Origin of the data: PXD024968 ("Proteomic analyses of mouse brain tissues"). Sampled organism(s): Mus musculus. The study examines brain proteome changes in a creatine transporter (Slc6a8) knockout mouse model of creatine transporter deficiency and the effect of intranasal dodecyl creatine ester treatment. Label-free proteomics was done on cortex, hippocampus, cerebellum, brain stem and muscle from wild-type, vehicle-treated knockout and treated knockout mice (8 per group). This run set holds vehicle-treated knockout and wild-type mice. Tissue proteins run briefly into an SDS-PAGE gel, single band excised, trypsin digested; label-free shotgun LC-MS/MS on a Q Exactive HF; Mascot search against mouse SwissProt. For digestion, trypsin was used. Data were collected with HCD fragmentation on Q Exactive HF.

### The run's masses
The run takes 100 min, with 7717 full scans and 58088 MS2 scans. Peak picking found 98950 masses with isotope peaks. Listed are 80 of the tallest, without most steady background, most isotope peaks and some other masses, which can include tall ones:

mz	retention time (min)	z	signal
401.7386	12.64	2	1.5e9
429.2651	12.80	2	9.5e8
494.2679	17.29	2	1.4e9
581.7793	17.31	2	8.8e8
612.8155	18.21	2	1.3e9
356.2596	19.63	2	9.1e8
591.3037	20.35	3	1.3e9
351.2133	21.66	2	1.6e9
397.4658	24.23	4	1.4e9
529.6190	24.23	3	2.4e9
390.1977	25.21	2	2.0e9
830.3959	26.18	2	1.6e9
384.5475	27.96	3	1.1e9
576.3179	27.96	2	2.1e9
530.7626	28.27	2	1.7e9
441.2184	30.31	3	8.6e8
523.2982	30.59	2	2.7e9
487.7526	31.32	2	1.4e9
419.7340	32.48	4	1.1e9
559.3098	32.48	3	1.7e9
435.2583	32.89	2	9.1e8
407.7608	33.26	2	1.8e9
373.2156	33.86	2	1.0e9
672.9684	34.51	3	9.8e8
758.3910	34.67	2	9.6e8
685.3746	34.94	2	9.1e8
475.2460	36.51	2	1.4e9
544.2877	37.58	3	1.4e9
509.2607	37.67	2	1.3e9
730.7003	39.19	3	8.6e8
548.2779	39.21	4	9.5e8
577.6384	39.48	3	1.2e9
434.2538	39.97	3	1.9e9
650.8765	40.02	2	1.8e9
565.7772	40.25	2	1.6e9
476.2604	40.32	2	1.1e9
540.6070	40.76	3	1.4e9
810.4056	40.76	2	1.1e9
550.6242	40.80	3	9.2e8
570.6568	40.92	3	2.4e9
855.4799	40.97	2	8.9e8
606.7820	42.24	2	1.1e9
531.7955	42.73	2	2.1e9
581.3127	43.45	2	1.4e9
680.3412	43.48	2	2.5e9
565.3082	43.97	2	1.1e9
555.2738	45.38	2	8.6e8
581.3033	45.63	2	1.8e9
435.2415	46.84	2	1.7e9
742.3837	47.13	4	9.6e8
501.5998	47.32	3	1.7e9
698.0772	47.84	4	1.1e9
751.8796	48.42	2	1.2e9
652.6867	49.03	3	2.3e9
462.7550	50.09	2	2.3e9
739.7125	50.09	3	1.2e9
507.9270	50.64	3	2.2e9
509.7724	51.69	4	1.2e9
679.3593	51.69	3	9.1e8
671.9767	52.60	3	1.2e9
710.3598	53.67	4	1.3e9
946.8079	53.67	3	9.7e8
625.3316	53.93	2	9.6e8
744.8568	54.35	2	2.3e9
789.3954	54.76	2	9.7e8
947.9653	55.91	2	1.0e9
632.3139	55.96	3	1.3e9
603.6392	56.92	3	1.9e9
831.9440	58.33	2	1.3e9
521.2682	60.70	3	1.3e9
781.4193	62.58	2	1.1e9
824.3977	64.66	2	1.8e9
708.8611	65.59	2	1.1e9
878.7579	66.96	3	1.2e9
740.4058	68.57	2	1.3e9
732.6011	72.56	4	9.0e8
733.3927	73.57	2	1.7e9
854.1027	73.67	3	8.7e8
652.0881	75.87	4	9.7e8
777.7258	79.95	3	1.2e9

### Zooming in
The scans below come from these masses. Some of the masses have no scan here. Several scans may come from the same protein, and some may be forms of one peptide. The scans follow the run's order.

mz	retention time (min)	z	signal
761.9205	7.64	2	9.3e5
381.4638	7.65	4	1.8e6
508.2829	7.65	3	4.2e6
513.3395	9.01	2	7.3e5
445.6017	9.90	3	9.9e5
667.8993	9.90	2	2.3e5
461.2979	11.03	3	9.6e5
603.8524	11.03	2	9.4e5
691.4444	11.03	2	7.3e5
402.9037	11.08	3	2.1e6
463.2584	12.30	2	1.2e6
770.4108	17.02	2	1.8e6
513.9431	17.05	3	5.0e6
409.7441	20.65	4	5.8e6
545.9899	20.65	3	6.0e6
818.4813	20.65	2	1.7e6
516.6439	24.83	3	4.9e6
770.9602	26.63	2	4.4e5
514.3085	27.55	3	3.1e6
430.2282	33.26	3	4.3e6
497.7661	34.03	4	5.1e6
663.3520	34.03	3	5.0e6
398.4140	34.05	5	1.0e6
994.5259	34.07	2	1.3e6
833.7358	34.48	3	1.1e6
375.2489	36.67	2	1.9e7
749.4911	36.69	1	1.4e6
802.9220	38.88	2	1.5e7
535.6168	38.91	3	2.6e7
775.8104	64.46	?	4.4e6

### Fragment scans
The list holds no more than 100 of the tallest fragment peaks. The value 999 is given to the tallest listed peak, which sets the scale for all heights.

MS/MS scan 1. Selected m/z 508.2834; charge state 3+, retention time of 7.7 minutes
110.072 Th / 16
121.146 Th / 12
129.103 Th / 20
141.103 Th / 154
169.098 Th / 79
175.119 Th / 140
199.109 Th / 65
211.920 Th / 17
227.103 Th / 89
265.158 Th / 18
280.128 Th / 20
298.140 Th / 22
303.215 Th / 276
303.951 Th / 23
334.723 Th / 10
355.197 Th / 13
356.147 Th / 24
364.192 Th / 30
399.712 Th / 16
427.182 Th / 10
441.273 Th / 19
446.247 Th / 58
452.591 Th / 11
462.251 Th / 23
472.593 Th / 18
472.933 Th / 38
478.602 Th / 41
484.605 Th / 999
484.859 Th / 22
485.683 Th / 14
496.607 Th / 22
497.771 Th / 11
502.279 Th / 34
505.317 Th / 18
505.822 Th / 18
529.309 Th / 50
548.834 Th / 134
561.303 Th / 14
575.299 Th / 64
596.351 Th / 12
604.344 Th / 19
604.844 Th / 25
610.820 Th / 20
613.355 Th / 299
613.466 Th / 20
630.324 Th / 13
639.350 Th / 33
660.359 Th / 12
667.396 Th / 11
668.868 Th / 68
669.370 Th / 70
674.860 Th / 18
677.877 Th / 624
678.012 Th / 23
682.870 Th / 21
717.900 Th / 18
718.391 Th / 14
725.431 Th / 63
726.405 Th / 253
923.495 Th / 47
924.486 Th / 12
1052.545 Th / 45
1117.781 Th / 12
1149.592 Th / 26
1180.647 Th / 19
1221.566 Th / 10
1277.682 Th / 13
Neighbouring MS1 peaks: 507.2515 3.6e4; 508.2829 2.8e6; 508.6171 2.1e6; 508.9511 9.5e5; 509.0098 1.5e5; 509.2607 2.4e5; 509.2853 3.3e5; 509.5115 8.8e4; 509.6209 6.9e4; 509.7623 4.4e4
What it could be:
1. APEESKRPVPEKR (99%)
From: Titin (Ttn, A2ASS6)
Labelled peaks:
141.103 a2
169.098 b2
175.119 y1
199.109 int(PE-CO)
227.103 int(PE)
265.158 y4++
280.128 b3-H2O
298.140 b3
303.215 y2
355.197 int(PEK)
356.147 int(PEE)
399.712 b7++
427.182 b4
441.273 y7++
484.605 y12+++
497.771 b9++
502.279 precursor-H2O+++
505.317 y8++
505.822 y8++ 13C
529.309 y4
548.834 y9++
604.344 y10-H2O++
604.844 y10-NH3++
610.820 b11++
613.355 y10++
668.868 y11-H2O++
669.370 y11-NH3++
674.860 b12++
677.877 y11++
725.431 y6
726.405 y12++

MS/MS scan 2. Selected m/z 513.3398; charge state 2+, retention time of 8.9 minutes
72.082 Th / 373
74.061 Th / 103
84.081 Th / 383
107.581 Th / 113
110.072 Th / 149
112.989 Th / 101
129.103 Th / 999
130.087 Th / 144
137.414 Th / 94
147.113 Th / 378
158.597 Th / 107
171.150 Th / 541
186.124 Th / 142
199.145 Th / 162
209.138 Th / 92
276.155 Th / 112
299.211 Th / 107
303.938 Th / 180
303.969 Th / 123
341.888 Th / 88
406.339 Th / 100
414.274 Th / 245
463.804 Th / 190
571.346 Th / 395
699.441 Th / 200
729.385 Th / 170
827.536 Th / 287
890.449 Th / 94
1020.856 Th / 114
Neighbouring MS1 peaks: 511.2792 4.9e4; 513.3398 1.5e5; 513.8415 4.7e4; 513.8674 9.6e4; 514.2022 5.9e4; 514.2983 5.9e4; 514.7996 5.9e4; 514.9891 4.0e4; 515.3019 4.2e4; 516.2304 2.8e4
What it could be:
1. VVKKPVVEK (99%)
From: Titin (Ttn, A2ASS6)
Labelled peaks:
72.082 imm(V)
84.081 imm(K-NH3)
129.103 y1-H2O
130.087 y1-NH3
147.113 y1
171.150 a2
199.145 b2
276.155 y2
414.274 y7++
463.804 y8++
571.346 y5
699.441 y6
827.536 y7

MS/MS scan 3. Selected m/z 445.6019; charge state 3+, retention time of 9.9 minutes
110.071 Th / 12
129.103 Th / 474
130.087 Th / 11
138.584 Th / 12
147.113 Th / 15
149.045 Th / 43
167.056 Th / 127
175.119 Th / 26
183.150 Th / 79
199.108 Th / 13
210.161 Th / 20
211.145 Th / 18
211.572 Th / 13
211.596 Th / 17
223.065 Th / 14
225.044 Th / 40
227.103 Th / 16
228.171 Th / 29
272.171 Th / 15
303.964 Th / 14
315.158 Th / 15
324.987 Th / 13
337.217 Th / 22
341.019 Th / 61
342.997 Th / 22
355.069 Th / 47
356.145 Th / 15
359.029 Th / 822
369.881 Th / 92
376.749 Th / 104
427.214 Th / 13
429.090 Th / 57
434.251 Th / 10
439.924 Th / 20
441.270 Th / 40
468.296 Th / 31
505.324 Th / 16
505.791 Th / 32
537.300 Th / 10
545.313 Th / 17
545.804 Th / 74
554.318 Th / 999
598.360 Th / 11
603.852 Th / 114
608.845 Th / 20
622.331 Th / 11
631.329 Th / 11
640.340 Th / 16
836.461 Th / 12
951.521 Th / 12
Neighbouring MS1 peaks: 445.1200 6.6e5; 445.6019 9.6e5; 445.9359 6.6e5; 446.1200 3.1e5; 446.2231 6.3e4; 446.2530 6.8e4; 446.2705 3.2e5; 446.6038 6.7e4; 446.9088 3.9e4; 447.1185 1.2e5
What it could be:
1. KVPEEKRPVPR (99%)
From: Titin (Ttn, A2ASS6)
Labelled peaks:
175.119 y1
199.108 int(PE-CO)
210.161 b2-H2O
211.145 b2-NH3
227.103 int(PE)
228.171 b2
272.171 y2
356.145 int(PEE)
369.881 y9+++
376.749 y6++
439.924 precursor-NH3+++
441.270 y7++
468.296 y4
505.791 y8++
545.313 y9-H2O++
545.804 y9-NH3++
554.318 y9++
603.852 y10++
640.340 int(PEEKR)

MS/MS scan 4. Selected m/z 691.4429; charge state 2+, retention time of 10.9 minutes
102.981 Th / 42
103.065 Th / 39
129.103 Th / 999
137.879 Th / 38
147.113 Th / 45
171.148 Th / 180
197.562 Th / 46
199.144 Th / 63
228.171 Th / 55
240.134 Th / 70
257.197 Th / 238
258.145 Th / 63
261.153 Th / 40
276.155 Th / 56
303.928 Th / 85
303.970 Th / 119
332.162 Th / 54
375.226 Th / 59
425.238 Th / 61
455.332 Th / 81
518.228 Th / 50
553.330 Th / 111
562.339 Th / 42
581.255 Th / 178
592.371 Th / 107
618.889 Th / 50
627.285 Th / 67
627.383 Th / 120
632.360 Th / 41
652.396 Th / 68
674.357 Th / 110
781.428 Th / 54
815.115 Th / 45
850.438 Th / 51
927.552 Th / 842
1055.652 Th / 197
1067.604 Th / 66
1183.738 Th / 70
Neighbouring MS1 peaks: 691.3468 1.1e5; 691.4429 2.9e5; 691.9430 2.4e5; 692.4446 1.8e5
Relative to scan 2, this peptide measures about 356.21 Da heavier. The peaks in common include that scan's b2, y1 and y2. Moved by the same mass, divided by the ion's charge: that scan's y5 to 927.552 (y8 here), y6 to 1055.652 (y9 here), y7 to 1183.738 (y10 here), y7++ to 592.371 (y10++ here).
What it could be:
1. VVKKPVVEKVEK (99%)
From: Titin (Ttn, A2ASS6)
Labelled peaks:
129.103 y1-H2O
147.113 y1
171.148 a2
199.144 b2
258.145 y2-H2O
276.155 y2
375.226 y3
425.238 int(PVVE)
455.332 b4
553.330 int(PVVEK)
592.371 y10++
632.360 y5
927.552 y8
1055.652 y9
1183.738 y10

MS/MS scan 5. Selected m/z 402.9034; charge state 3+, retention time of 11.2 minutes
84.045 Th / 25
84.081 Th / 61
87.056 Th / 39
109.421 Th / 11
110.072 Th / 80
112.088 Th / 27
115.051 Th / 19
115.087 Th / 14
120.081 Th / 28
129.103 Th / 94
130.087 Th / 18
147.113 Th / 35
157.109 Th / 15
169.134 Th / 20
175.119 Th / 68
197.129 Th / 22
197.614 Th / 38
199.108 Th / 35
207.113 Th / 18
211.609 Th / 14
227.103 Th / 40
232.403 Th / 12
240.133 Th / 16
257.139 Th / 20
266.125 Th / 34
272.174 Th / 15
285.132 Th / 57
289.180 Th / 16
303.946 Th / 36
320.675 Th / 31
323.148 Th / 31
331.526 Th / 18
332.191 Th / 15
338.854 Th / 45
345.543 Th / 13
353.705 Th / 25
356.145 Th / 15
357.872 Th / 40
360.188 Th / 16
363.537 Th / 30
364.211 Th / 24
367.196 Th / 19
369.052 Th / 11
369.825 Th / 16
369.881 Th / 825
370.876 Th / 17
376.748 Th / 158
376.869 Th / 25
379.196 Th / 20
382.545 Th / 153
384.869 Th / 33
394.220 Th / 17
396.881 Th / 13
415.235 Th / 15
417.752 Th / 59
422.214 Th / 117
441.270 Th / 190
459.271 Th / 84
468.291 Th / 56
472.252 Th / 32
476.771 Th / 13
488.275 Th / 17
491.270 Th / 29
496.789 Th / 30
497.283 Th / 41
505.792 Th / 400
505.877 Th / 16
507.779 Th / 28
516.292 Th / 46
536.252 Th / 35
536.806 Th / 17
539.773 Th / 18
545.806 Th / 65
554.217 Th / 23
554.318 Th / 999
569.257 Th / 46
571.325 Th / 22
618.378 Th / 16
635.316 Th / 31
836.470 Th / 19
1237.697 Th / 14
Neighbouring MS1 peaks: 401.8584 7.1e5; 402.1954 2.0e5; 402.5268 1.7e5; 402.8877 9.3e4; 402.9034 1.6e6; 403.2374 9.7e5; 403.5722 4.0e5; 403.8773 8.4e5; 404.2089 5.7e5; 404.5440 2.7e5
Relative to scan 3, the neutral mass is about 128.10 Da lighter. Shared peaks include that scan's y1, y2, y4, y6++, y7++, y8++, y9++ and y9+++.
What it could be:
1. VPEEKRPVPR (99%)
From: Titin (Ttn, A2ASS6)
Labelled peaks:
84.045 imm(E-H2O)
84.081 imm(K-NH3)
112.088 imm(R-NH3)
157.109 y1-H2O
169.134 a2
175.119 y1
197.129 b2
199.108 int(PE-CO)
227.103 int(PE)
272.174 y2
356.145 int(PEE)
369.881 y9+++
376.748 y6++
441.270 y7++
468.291 y4
496.789 y8-H2O++
497.283 y8-NH3++
505.792 y8++
545.806 y9-NH3++
554.318 y9++
836.470 b7

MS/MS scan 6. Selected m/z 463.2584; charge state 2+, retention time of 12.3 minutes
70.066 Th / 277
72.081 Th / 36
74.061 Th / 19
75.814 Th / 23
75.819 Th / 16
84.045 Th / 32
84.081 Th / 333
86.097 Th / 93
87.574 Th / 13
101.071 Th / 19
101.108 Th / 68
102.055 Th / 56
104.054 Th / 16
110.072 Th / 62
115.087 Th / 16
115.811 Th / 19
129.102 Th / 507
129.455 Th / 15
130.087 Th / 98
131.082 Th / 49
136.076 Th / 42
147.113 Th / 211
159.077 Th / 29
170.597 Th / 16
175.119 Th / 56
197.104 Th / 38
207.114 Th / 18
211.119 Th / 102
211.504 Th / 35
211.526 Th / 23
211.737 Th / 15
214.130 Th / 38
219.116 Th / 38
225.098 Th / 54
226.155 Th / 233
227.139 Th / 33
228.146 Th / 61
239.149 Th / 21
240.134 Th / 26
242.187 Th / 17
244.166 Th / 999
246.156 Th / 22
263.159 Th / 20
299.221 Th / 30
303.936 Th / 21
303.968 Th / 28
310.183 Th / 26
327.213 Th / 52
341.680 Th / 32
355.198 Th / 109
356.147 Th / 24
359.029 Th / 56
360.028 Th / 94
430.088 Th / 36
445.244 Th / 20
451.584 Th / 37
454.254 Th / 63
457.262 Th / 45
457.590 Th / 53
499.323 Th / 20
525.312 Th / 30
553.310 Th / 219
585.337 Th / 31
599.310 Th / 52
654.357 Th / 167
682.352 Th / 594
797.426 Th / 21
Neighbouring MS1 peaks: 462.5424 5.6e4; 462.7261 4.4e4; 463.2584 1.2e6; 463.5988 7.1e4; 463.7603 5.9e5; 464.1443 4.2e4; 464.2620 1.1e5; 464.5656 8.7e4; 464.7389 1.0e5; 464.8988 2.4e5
What it could be:
1. ARVPEEPK (99%)
From: Titin (Ttn, A2ASS6)
Labelled peaks:
70.066 imm(P)
72.081 imm(V)
84.045 imm(E-H2O)
84.081 imm(K-NH3)
101.108 imm(K)
102.055 imm(E)
129.102 y1-H2O
130.087 y1-NH3
147.113 y1
211.119 b2-NH3
226.155 y2-H2O
227.139 y2-NH3
228.146 b2
244.166 y2
299.221 a3
327.213 b3
341.680 b6++
355.198 y3-H2O
356.147 int(PEE)
454.254 precursor-H2O++
525.312 a5
553.310 b5
599.310 y5
654.357 a6
682.352 b6

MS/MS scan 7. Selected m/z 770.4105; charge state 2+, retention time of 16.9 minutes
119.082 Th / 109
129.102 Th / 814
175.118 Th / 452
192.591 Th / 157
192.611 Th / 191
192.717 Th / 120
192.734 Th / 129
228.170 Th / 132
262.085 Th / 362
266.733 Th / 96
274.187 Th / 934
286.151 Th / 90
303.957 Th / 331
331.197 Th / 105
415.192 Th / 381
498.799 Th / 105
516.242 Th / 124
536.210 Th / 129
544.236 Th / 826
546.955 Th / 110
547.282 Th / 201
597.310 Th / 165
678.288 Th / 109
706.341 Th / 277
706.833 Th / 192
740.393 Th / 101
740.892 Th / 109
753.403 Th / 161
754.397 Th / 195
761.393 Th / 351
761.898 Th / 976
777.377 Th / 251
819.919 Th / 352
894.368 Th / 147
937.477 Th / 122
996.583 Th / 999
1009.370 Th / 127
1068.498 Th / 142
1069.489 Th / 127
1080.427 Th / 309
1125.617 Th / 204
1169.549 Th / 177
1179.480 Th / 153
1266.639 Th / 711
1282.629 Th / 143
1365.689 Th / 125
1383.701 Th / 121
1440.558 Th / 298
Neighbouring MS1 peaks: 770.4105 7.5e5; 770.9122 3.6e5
What it could be:
1. REEEPPAKVTEVR (99%)
From: Titin (Ttn, A2ASS6)
Labelled peaks:
175.118 y1
228.170 int(KV)
274.187 y2
286.151 b2
415.192 b3
498.799 y9++
516.242 a4
544.236 b4
761.393 precursor-H2O++
761.898 precursor-NH3++
937.477 b8
996.583 y9
1125.617 y10
1266.639 b11
1365.689 b12
1383.701 y12

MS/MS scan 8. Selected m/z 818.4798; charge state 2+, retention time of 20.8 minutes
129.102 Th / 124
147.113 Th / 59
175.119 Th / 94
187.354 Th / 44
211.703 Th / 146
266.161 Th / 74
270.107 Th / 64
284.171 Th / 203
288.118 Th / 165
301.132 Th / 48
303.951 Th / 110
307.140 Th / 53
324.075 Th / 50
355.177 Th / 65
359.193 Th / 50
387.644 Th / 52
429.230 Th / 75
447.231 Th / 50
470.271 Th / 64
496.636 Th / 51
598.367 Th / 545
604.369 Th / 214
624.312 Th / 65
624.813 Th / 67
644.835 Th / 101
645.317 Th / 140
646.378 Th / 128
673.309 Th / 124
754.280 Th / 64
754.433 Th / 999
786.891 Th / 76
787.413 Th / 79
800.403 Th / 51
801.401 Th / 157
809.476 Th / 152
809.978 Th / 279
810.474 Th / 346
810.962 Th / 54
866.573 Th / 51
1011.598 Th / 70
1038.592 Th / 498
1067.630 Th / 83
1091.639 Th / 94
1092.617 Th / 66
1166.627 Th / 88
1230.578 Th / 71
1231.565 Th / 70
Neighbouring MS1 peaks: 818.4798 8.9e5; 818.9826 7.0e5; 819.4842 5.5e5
What it could be:
1. VSIEVPKREPRPTK (90%)
From: Titin (Ttn, A2ASS6)
Labelled peaks:
129.102 y1-H2O
147.113 y1
429.230 b4
598.367 y5
604.369 y10++
646.378 b11++
809.476 precursor-H2O++
809.978 precursor-H2O++ 13C
810.474 precursor-H2O++ 13C2
1011.598 y8
1038.592 b9
1091.639 y9-NH3

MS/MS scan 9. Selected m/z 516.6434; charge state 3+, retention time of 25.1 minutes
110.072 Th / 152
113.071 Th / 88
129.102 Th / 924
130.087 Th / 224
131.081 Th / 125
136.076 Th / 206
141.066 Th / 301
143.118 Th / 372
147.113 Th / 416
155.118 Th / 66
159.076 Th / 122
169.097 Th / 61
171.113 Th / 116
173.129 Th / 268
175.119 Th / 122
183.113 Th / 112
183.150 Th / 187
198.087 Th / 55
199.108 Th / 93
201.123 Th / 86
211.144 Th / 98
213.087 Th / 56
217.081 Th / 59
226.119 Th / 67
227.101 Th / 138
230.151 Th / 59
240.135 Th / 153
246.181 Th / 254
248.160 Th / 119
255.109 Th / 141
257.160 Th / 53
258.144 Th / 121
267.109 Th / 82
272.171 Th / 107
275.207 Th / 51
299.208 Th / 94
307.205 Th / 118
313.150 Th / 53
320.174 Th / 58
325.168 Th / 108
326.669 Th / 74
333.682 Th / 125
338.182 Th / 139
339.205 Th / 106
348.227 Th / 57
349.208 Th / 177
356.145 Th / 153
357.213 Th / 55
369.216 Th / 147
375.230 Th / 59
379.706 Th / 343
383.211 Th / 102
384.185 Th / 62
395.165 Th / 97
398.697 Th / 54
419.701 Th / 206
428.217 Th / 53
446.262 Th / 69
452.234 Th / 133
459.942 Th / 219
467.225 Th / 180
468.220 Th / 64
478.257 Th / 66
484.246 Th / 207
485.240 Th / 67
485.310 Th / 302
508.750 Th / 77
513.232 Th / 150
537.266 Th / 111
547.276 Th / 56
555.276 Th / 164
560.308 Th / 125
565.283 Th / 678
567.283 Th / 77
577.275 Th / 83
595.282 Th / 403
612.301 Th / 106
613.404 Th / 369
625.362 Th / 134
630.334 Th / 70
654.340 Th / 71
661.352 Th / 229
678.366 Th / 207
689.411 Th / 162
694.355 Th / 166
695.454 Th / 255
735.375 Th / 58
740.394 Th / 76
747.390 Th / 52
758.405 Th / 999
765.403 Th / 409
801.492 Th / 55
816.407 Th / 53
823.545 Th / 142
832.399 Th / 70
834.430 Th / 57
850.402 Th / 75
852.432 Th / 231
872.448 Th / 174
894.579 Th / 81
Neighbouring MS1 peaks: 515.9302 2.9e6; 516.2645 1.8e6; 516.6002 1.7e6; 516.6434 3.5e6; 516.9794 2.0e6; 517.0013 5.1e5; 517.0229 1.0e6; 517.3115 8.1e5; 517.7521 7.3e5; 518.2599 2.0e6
What it could be:
1. AVPEEKAPLPIQKK (75%)
2. KAVPEEKAPLPIQK (5%)
From: Titin (Ttn, A2ASS6), if the peptide is right
Labelled peaks (first sequence):
129.102 y1-H2O
130.087 y1-NH3
143.118 a2
147.113 y1
171.113 b2
275.207 y2
307.205 y5++
459.942 y12+++
613.404 y5
654.340 b6
689.411 y12++
823.545 y7
894.579 y8
Apparently also in the isolation window: SIHEQVSSISETTK (3+, m/z 515.93): b2 201.123, y2 248.160, b3 338.182, y3 349.208, b4 467.225, y5 565.283, b5 595.282, y6 678.366, b6 694.355, y7 765.403, y8 852.432

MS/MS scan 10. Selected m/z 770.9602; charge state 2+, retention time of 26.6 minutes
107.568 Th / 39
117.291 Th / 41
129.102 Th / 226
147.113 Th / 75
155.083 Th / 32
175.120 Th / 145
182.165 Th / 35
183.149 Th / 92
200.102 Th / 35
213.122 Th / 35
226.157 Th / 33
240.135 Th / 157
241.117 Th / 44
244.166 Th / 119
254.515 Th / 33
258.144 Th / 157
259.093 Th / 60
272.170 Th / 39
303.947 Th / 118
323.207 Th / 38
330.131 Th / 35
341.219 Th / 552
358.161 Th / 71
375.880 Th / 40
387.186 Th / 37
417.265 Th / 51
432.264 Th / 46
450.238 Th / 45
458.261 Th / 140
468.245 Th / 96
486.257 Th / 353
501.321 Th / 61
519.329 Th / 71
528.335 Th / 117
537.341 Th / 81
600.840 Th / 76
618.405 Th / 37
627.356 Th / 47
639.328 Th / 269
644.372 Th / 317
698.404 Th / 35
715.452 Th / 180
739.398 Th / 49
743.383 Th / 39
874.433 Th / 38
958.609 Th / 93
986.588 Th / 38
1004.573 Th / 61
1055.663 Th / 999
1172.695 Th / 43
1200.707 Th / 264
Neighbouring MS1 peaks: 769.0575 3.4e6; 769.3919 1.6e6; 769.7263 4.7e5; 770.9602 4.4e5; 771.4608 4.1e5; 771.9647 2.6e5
What it could be:
1. KEEVPPPKVPVPPK (99%)
From: Titin (Ttn, A2ASS6)
Labelled peaks:
129.102 y1-H2O
147.113 y1
226.157 y2-H2O
240.135 b2-H2O
241.117 b2-NH3
244.166 y2
258.144 b2
259.093 int(EE)
323.207 y3-H2O
341.219 y3
358.161 int(EEV)
387.186 b3
458.261 a4
468.245 b4-H2O
486.257 b4
519.329 int(PPPKV)
528.335 y10++
537.341 y5
698.404 y13-NH3++
958.609 y9
1004.573 b9
1055.663 y10
1200.707 b11

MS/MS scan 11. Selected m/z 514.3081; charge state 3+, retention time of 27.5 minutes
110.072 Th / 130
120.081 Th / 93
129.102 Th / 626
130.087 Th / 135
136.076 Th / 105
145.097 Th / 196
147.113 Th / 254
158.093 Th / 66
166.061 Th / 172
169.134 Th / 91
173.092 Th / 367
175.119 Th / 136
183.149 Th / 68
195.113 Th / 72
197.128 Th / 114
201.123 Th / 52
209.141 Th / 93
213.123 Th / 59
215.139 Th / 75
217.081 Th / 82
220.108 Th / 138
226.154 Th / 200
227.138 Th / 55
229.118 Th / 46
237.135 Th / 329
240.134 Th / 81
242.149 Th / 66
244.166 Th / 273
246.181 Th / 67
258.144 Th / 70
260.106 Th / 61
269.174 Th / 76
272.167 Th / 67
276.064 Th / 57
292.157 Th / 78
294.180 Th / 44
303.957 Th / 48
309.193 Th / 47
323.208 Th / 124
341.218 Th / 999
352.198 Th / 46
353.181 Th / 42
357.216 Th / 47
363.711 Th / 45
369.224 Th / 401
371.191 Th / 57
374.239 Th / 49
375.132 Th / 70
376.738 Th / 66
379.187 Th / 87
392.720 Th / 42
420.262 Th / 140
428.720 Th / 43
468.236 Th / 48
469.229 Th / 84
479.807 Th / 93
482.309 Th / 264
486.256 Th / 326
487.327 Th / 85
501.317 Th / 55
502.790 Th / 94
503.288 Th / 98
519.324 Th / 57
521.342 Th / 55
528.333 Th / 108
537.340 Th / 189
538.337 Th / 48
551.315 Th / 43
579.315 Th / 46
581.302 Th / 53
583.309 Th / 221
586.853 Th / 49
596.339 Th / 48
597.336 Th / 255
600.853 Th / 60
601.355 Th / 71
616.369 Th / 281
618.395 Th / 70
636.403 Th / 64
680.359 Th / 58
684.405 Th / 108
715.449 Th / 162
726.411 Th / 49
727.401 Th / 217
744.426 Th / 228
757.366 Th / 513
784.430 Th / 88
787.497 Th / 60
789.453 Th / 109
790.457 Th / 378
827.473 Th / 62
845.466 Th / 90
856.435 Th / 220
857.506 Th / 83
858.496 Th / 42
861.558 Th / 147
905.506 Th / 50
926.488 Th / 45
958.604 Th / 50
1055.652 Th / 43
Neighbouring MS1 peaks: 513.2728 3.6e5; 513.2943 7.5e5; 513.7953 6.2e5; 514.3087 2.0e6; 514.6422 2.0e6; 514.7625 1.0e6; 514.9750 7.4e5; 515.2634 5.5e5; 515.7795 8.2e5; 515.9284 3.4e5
Same neutral mass as scan 10, in a different charge state. The peaks in common include scan 10's b4, y1, y2, y3, y5, y9, y10 and y10++.
What it could be:
1. KEEVPPPKVPVPPK (99%)
From: Titin (Ttn, A2ASS6)
Labelled peaks:
129.102 y1-H2O
130.087 y1-NH3
147.113 y1
226.154 y2-H2O
227.138 y2-NH3
240.134 b2-H2O
244.166 y2
258.144 b2
269.174 y5++
292.157 b5++
294.180 int(VPP)
323.208 y3-H2O
341.218 y3
374.239 y7-NH3++
420.262 int(PPPK)
468.236 b4-H2O
469.229 b4-NH3
479.807 y9++
486.256 b4
502.790 b9++
503.288 b9++ 13C
519.324 int(PPPKV)
521.342 int(PKVPV)
528.333 y10++
537.340 y5
551.315 b10++
583.309 b5
600.853 b11++
601.355 b11++ 13C
618.395 int(PPKVPV)
636.403 y6
680.359 b6
861.558 y8
905.506 b8
958.604 y9
1055.652 y10
Apparently also in the isolation window: TAVC[Carbamidomethyl]DIPPR (2+, m/z 514.76): b2 173.092, y1 175.119, y3 369.224, y4 482.309, y5 597.336, y6 757.366, y7 856.435

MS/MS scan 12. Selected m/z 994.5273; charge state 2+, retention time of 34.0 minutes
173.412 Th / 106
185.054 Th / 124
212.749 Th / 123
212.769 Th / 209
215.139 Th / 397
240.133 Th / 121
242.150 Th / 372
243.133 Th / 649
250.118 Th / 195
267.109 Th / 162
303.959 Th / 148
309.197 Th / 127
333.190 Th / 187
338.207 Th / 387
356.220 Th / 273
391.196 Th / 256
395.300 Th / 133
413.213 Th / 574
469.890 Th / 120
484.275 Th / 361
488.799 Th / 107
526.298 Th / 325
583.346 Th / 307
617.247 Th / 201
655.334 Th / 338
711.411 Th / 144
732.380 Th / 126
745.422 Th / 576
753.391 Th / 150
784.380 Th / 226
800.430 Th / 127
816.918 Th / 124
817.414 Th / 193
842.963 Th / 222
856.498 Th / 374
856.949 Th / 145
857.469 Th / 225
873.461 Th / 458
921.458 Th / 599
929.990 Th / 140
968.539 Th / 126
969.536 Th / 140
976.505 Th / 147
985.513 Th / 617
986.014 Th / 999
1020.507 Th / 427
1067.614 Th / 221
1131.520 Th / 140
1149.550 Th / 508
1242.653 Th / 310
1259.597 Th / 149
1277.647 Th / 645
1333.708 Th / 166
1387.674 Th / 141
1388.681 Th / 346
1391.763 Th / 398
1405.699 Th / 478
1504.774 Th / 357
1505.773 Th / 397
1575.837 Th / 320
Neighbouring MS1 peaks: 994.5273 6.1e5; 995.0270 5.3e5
What it could be:
1. EIIQVQKEVHEELHEK (99%)
From: Titin (Ttn, A2ASS6)
Labelled peaks:
215.139 a2
242.150 int(IQ)
243.133 b2
267.109 int(HE)
338.207 b3-H2O
356.220 b3
413.213 y3
484.275 b4
526.298 y4
583.346 b5
655.334 y5
784.380 y6
816.918 y13++
817.414 y13++ 13C
856.949 b14++
873.461 y14++
968.539 b8
969.536 b8 13C
985.513 precursor-H2O++
986.014 precursor-NH3++
1020.507 y8
1067.614 b9
1149.550 y9
1277.647 y10
1333.708 b11
1388.681 y11-NH3
1405.699 y11
1504.774 y12
1505.773 y12 13C
1575.837 b13

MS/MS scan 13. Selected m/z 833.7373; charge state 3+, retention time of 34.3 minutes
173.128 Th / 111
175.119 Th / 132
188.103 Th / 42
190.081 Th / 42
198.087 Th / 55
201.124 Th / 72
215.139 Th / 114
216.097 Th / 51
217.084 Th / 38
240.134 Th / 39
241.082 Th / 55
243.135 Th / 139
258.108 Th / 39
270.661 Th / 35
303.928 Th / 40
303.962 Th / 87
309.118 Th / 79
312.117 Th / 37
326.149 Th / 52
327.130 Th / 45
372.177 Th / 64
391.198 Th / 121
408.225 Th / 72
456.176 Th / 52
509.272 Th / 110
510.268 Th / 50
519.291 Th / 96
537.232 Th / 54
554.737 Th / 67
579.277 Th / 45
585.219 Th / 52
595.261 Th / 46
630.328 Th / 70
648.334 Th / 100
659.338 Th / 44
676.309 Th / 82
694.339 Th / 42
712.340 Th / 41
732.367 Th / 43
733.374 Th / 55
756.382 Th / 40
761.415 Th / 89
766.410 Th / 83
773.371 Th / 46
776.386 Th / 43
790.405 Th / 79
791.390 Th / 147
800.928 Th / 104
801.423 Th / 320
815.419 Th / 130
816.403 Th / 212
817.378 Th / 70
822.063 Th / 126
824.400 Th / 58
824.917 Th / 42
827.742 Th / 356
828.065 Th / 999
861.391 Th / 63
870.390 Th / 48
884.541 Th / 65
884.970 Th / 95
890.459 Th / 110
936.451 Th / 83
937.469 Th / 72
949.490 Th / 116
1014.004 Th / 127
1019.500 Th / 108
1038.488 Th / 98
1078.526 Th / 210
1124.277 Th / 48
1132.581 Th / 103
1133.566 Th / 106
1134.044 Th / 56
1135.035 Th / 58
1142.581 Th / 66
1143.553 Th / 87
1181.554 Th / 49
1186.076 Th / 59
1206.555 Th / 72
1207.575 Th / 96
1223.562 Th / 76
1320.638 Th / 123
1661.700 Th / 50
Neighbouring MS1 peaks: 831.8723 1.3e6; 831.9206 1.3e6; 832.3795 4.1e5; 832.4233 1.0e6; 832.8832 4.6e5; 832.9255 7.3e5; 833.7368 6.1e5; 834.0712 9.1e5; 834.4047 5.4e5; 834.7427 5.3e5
What it could be:
1. QSQEEETHRLEIEELEKSER (99%)
From: Titin (Ttn, A2ASS6)
Labelled peaks:
175.119 y1
188.103 a2
198.087 b2-H2O
215.139 int(LE-CO)
216.097 b2
217.084 int(SE)
243.135 int(LE)
258.108 int(QE)
326.149 b3-H2O
327.130 b3-NH3
372.177 int(EIE)
391.198 y3
456.176 b4-NH3
519.291 y4
554.737 b9-NH3++
585.219 b5-NH3
630.328 y5-H2O
648.334 y5
761.415 y6
827.742 precursor-H2O+++
828.065 precursor-NH3+++
861.391 b14-NH3++
884.970 y14++
890.459 y7
949.490 y15++
1014.004 y16++
1019.500 y8
1078.526 y17++
1132.581 y9
1133.566 y18-H2O++
1134.044 y18-NH3++
1186.076 y19++

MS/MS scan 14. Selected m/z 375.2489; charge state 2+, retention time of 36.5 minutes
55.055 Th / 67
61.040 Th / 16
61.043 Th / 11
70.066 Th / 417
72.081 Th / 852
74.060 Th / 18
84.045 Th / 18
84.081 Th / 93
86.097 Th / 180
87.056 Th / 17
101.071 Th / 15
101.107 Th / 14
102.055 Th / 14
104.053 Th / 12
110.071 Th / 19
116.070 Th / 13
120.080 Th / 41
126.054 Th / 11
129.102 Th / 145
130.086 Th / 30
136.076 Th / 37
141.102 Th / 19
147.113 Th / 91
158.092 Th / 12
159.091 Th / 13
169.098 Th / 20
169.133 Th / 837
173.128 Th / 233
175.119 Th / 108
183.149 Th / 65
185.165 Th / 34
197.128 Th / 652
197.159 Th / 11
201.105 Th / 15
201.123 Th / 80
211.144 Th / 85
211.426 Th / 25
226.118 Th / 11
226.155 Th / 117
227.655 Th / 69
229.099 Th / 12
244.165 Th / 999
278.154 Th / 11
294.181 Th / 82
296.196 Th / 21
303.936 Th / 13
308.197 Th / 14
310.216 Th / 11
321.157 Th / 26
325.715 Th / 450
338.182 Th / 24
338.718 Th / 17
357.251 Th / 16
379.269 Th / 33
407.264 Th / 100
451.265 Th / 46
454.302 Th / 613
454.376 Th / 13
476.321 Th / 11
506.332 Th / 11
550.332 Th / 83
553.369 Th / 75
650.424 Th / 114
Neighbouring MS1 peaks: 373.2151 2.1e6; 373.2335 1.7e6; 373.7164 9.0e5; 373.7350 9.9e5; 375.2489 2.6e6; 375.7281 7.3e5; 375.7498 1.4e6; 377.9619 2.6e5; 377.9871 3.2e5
What it could be:
1. VPVPIPK (99%)
From: Titin (Ttn, A2ASS6)
Labelled peaks:
70.066 imm(P)
72.081 imm(V)
84.081 imm(K-NH3)
86.097 imm(L/I)
101.107 imm(K)
129.102 y1-H2O
130.086 y1-NH3
147.113 y1
169.133 a2
183.149 int(PI-CO)
197.128 b2
211.144 int(PI)
226.155 y2-H2O
227.655 y4++
244.165 y2
294.181 int(PVP)
296.196 b3
308.197 int(PIP)
325.715 y6++
357.251 y3
407.264 int(PVPI)
454.302 y4
506.332 b5
553.369 y5
650.424 y6

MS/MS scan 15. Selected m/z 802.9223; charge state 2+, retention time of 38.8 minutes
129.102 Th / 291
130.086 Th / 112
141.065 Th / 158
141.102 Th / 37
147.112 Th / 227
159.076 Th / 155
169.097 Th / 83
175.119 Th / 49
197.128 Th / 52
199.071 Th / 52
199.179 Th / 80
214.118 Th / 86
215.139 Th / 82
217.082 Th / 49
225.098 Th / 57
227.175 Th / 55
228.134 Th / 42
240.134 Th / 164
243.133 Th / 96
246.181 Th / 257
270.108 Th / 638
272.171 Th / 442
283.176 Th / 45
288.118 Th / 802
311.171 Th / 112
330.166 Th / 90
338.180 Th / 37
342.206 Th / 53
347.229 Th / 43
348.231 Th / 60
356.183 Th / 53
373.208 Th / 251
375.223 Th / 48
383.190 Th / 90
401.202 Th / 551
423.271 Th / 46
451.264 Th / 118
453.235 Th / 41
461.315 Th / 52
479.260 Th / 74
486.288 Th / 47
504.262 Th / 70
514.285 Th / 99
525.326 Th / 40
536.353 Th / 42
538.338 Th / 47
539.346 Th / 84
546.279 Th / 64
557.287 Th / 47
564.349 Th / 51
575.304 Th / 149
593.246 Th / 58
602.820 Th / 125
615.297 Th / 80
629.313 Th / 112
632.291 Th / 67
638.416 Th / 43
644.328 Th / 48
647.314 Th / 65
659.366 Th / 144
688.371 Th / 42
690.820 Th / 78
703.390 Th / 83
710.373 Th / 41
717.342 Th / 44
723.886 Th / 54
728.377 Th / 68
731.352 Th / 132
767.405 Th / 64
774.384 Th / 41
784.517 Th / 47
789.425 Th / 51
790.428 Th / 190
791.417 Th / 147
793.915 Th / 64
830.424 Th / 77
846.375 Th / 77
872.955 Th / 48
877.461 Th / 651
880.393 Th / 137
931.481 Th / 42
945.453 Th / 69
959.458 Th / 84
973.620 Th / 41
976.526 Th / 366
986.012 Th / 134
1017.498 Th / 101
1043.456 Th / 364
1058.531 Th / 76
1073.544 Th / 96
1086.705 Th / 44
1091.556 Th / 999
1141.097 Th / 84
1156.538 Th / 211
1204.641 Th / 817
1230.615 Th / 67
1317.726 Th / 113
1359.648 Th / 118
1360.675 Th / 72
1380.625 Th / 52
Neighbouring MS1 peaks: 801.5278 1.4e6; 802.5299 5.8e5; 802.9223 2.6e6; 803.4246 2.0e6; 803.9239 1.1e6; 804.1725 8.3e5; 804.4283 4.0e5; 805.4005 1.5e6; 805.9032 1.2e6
What it could be:
1. ASEIIDVSSKAEEVK (99%)
From: Titin (Ttn, A2ASS6)
Labelled peaks:
129.102 y1-H2O
130.086 y1-NH3
141.065 b2-H2O
147.112 y1
159.076 b2
199.071 int(SE-H2O)
199.179 int(II-CO)
215.139 int(EI-CO)
217.082 int(SE)
227.175 int(II)
243.133 int(EI)
246.181 y2
270.108 b3-H2O
288.118 b3
330.166 int(SEI)
373.208 a4
375.223 y3
383.190 b4-H2O
401.202 b4
486.288 a5
504.262 y4
514.285 b5
546.279 y10++
557.287 y5-H2O
575.304 y5
602.820 y11++
629.313 b6
659.366 y12++
703.390 y6
710.373 b7-H2O
723.886 y13++
728.377 b7
767.405 y14++
790.428 y7
793.915 precursor-H2O++
877.461 y8
976.526 y9
1073.544 y10-H2O
1091.556 y10
1204.641 y11
1230.615 b12
1317.726 y12
1359.648 b13

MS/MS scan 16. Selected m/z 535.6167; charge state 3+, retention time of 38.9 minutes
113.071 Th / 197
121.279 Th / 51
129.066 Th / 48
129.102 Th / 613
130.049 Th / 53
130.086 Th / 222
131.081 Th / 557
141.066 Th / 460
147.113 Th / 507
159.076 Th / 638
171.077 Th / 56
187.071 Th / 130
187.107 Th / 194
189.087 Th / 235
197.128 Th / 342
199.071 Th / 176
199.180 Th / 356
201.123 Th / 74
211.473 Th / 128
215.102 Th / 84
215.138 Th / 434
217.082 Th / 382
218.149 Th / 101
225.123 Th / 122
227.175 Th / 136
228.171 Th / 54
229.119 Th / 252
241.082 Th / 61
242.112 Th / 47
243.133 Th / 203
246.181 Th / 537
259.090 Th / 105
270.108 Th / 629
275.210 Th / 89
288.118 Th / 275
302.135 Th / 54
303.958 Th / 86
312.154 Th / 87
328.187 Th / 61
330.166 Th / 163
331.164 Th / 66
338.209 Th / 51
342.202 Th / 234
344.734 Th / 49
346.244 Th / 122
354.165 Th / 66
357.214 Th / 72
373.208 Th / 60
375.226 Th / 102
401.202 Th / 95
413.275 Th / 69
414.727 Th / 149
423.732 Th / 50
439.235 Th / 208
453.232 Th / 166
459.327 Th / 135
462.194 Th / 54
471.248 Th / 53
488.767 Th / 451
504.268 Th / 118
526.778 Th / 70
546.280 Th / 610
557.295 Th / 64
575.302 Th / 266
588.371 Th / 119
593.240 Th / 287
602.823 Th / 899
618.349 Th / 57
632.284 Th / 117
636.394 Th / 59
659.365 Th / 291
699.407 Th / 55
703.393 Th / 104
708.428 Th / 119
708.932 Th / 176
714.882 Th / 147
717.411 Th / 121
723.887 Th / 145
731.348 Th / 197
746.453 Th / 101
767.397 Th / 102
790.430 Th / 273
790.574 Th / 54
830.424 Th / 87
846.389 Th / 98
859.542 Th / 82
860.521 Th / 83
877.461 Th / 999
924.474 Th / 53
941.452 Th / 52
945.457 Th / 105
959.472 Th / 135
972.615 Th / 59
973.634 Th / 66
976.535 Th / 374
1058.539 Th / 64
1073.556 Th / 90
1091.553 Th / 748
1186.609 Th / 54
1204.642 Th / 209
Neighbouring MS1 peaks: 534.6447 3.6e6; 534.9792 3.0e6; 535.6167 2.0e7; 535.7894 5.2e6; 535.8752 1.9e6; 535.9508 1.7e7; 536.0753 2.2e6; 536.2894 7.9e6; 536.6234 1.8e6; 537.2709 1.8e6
The same neutral mass as scan 15, at another charge and at about the same time. Shared peaks include scan 15's y9, y10, y10++, y11, y11++, y12++, y13++ and y14++.
What it could be:
1. ASEIIDVSSKAEEVK (99%)
From: Titin (Ttn, A2ASS6)
Labelled peaks:
129.102 y1-H2O
130.086 y1-NH3
131.081 a2
141.066 b2-H2O
147.113 y1
159.076 b2
187.107 int(VS)
189.087 int(SE-CO)
199.071 int(SE-H2O)
199.180 int(II-CO)
201.123 int(ID-CO)
215.102 int(DV)
215.138 int(EI-CO)
217.082 int(SE)
225.123 int(EI-H2O)
227.175 int(II)
228.171 y2-H2O
229.119 int(ID)
241.082 int(EE-H2O)
243.133 int(EI)
246.181 y2
259.090 int(EE)
270.108 b3-H2O
288.118 b3
302.135 int(DVS)
312.154 int(SEI-H2O)
328.187 int(IDV)
330.166 int(SEI)
342.202 int(IID)
357.214 y3-H2O
373.208 a4
375.226 y3
401.202 b4
439.235 y8++
471.248 int(EIID)
488.767 y9++
504.268 y4
546.280 y10++
557.295 y5-H2O
575.302 y5
602.823 y11++
659.365 y12++
703.393 y6
714.882 y13-H2O++
723.887 y13++
767.397 y14++
790.430 y7
877.461 y8
976.535 y9
1073.556 y10-H2O
1091.553 y10
1204.642 y11

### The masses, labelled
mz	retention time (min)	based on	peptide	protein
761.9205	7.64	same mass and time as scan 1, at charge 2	APEESKRPVPEKR	Ttn
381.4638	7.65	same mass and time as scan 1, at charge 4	APEESKRPVPEKR	Ttn
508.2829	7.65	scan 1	APEESKRPVPEKR	Ttn
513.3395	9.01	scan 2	VVKKPVVEK	Ttn
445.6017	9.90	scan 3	KVPEEKRPVPR	Ttn
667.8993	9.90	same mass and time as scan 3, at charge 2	KVPEEKRPVPR	Ttn
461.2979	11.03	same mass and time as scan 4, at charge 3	VVKKPVVEKVEK	Ttn
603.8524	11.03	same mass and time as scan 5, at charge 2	VPEEKRPVPR	Ttn
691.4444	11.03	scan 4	VVKKPVVEKVEK	Ttn
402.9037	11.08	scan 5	VPEEKRPVPR	Ttn
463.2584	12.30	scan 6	ARVPEEPK	Ttn
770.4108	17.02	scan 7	REEEPPAKVTEVR	Ttn
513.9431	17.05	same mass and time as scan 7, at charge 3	REEEPPAKVTEVR	Ttn
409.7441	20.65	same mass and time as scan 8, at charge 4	VSIEVPKREPRPTK	Ttn
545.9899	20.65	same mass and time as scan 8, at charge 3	VSIEVPKREPRPTK	Ttn
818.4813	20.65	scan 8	VSIEVPKREPRPTK	Ttn
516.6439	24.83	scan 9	AVPEEKAPLPIQKK (uncertain)	Ttn, if the peptide is right
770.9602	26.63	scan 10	KEEVPPPKVPVPPK	Ttn
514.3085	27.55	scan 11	KEEVPPPKVPVPPK	Ttn
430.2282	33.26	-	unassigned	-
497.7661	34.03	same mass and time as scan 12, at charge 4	EIIQVQKEVHEELHEK	Ttn
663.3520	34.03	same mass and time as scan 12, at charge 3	EIIQVQKEVHEELHEK	Ttn
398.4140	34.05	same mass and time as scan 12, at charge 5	EIIQVQKEVHEELHEK	Ttn
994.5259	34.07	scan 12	EIIQVQKEVHEELHEK	Ttn
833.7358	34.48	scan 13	QSQEEETHRLEIEELEKSER	Ttn
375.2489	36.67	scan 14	VPVPIPK	Ttn
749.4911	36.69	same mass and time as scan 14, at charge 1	VPVPIPK	Ttn
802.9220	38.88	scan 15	ASEIIDVSSKAEEVK	Ttn
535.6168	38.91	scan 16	ASEIIDVSSKAEEVK	Ttn
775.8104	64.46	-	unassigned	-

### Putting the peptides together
- Scans 1, 2, 3, 4, 5, 6, 7, 8, 10, 11, 12, 13, 14, 15 and 16: 13 peptides of Titin (Ttn, A2ASS6). These scans cover residues 9503-9522, 9912-9926, 10035-10050, 10066-10077, 10187-10193, 10293-10317, 10481-10493, 10535-10542, 10557-10569 and 10578-10591 of its 35213 residues. Scan 9 may belong here too.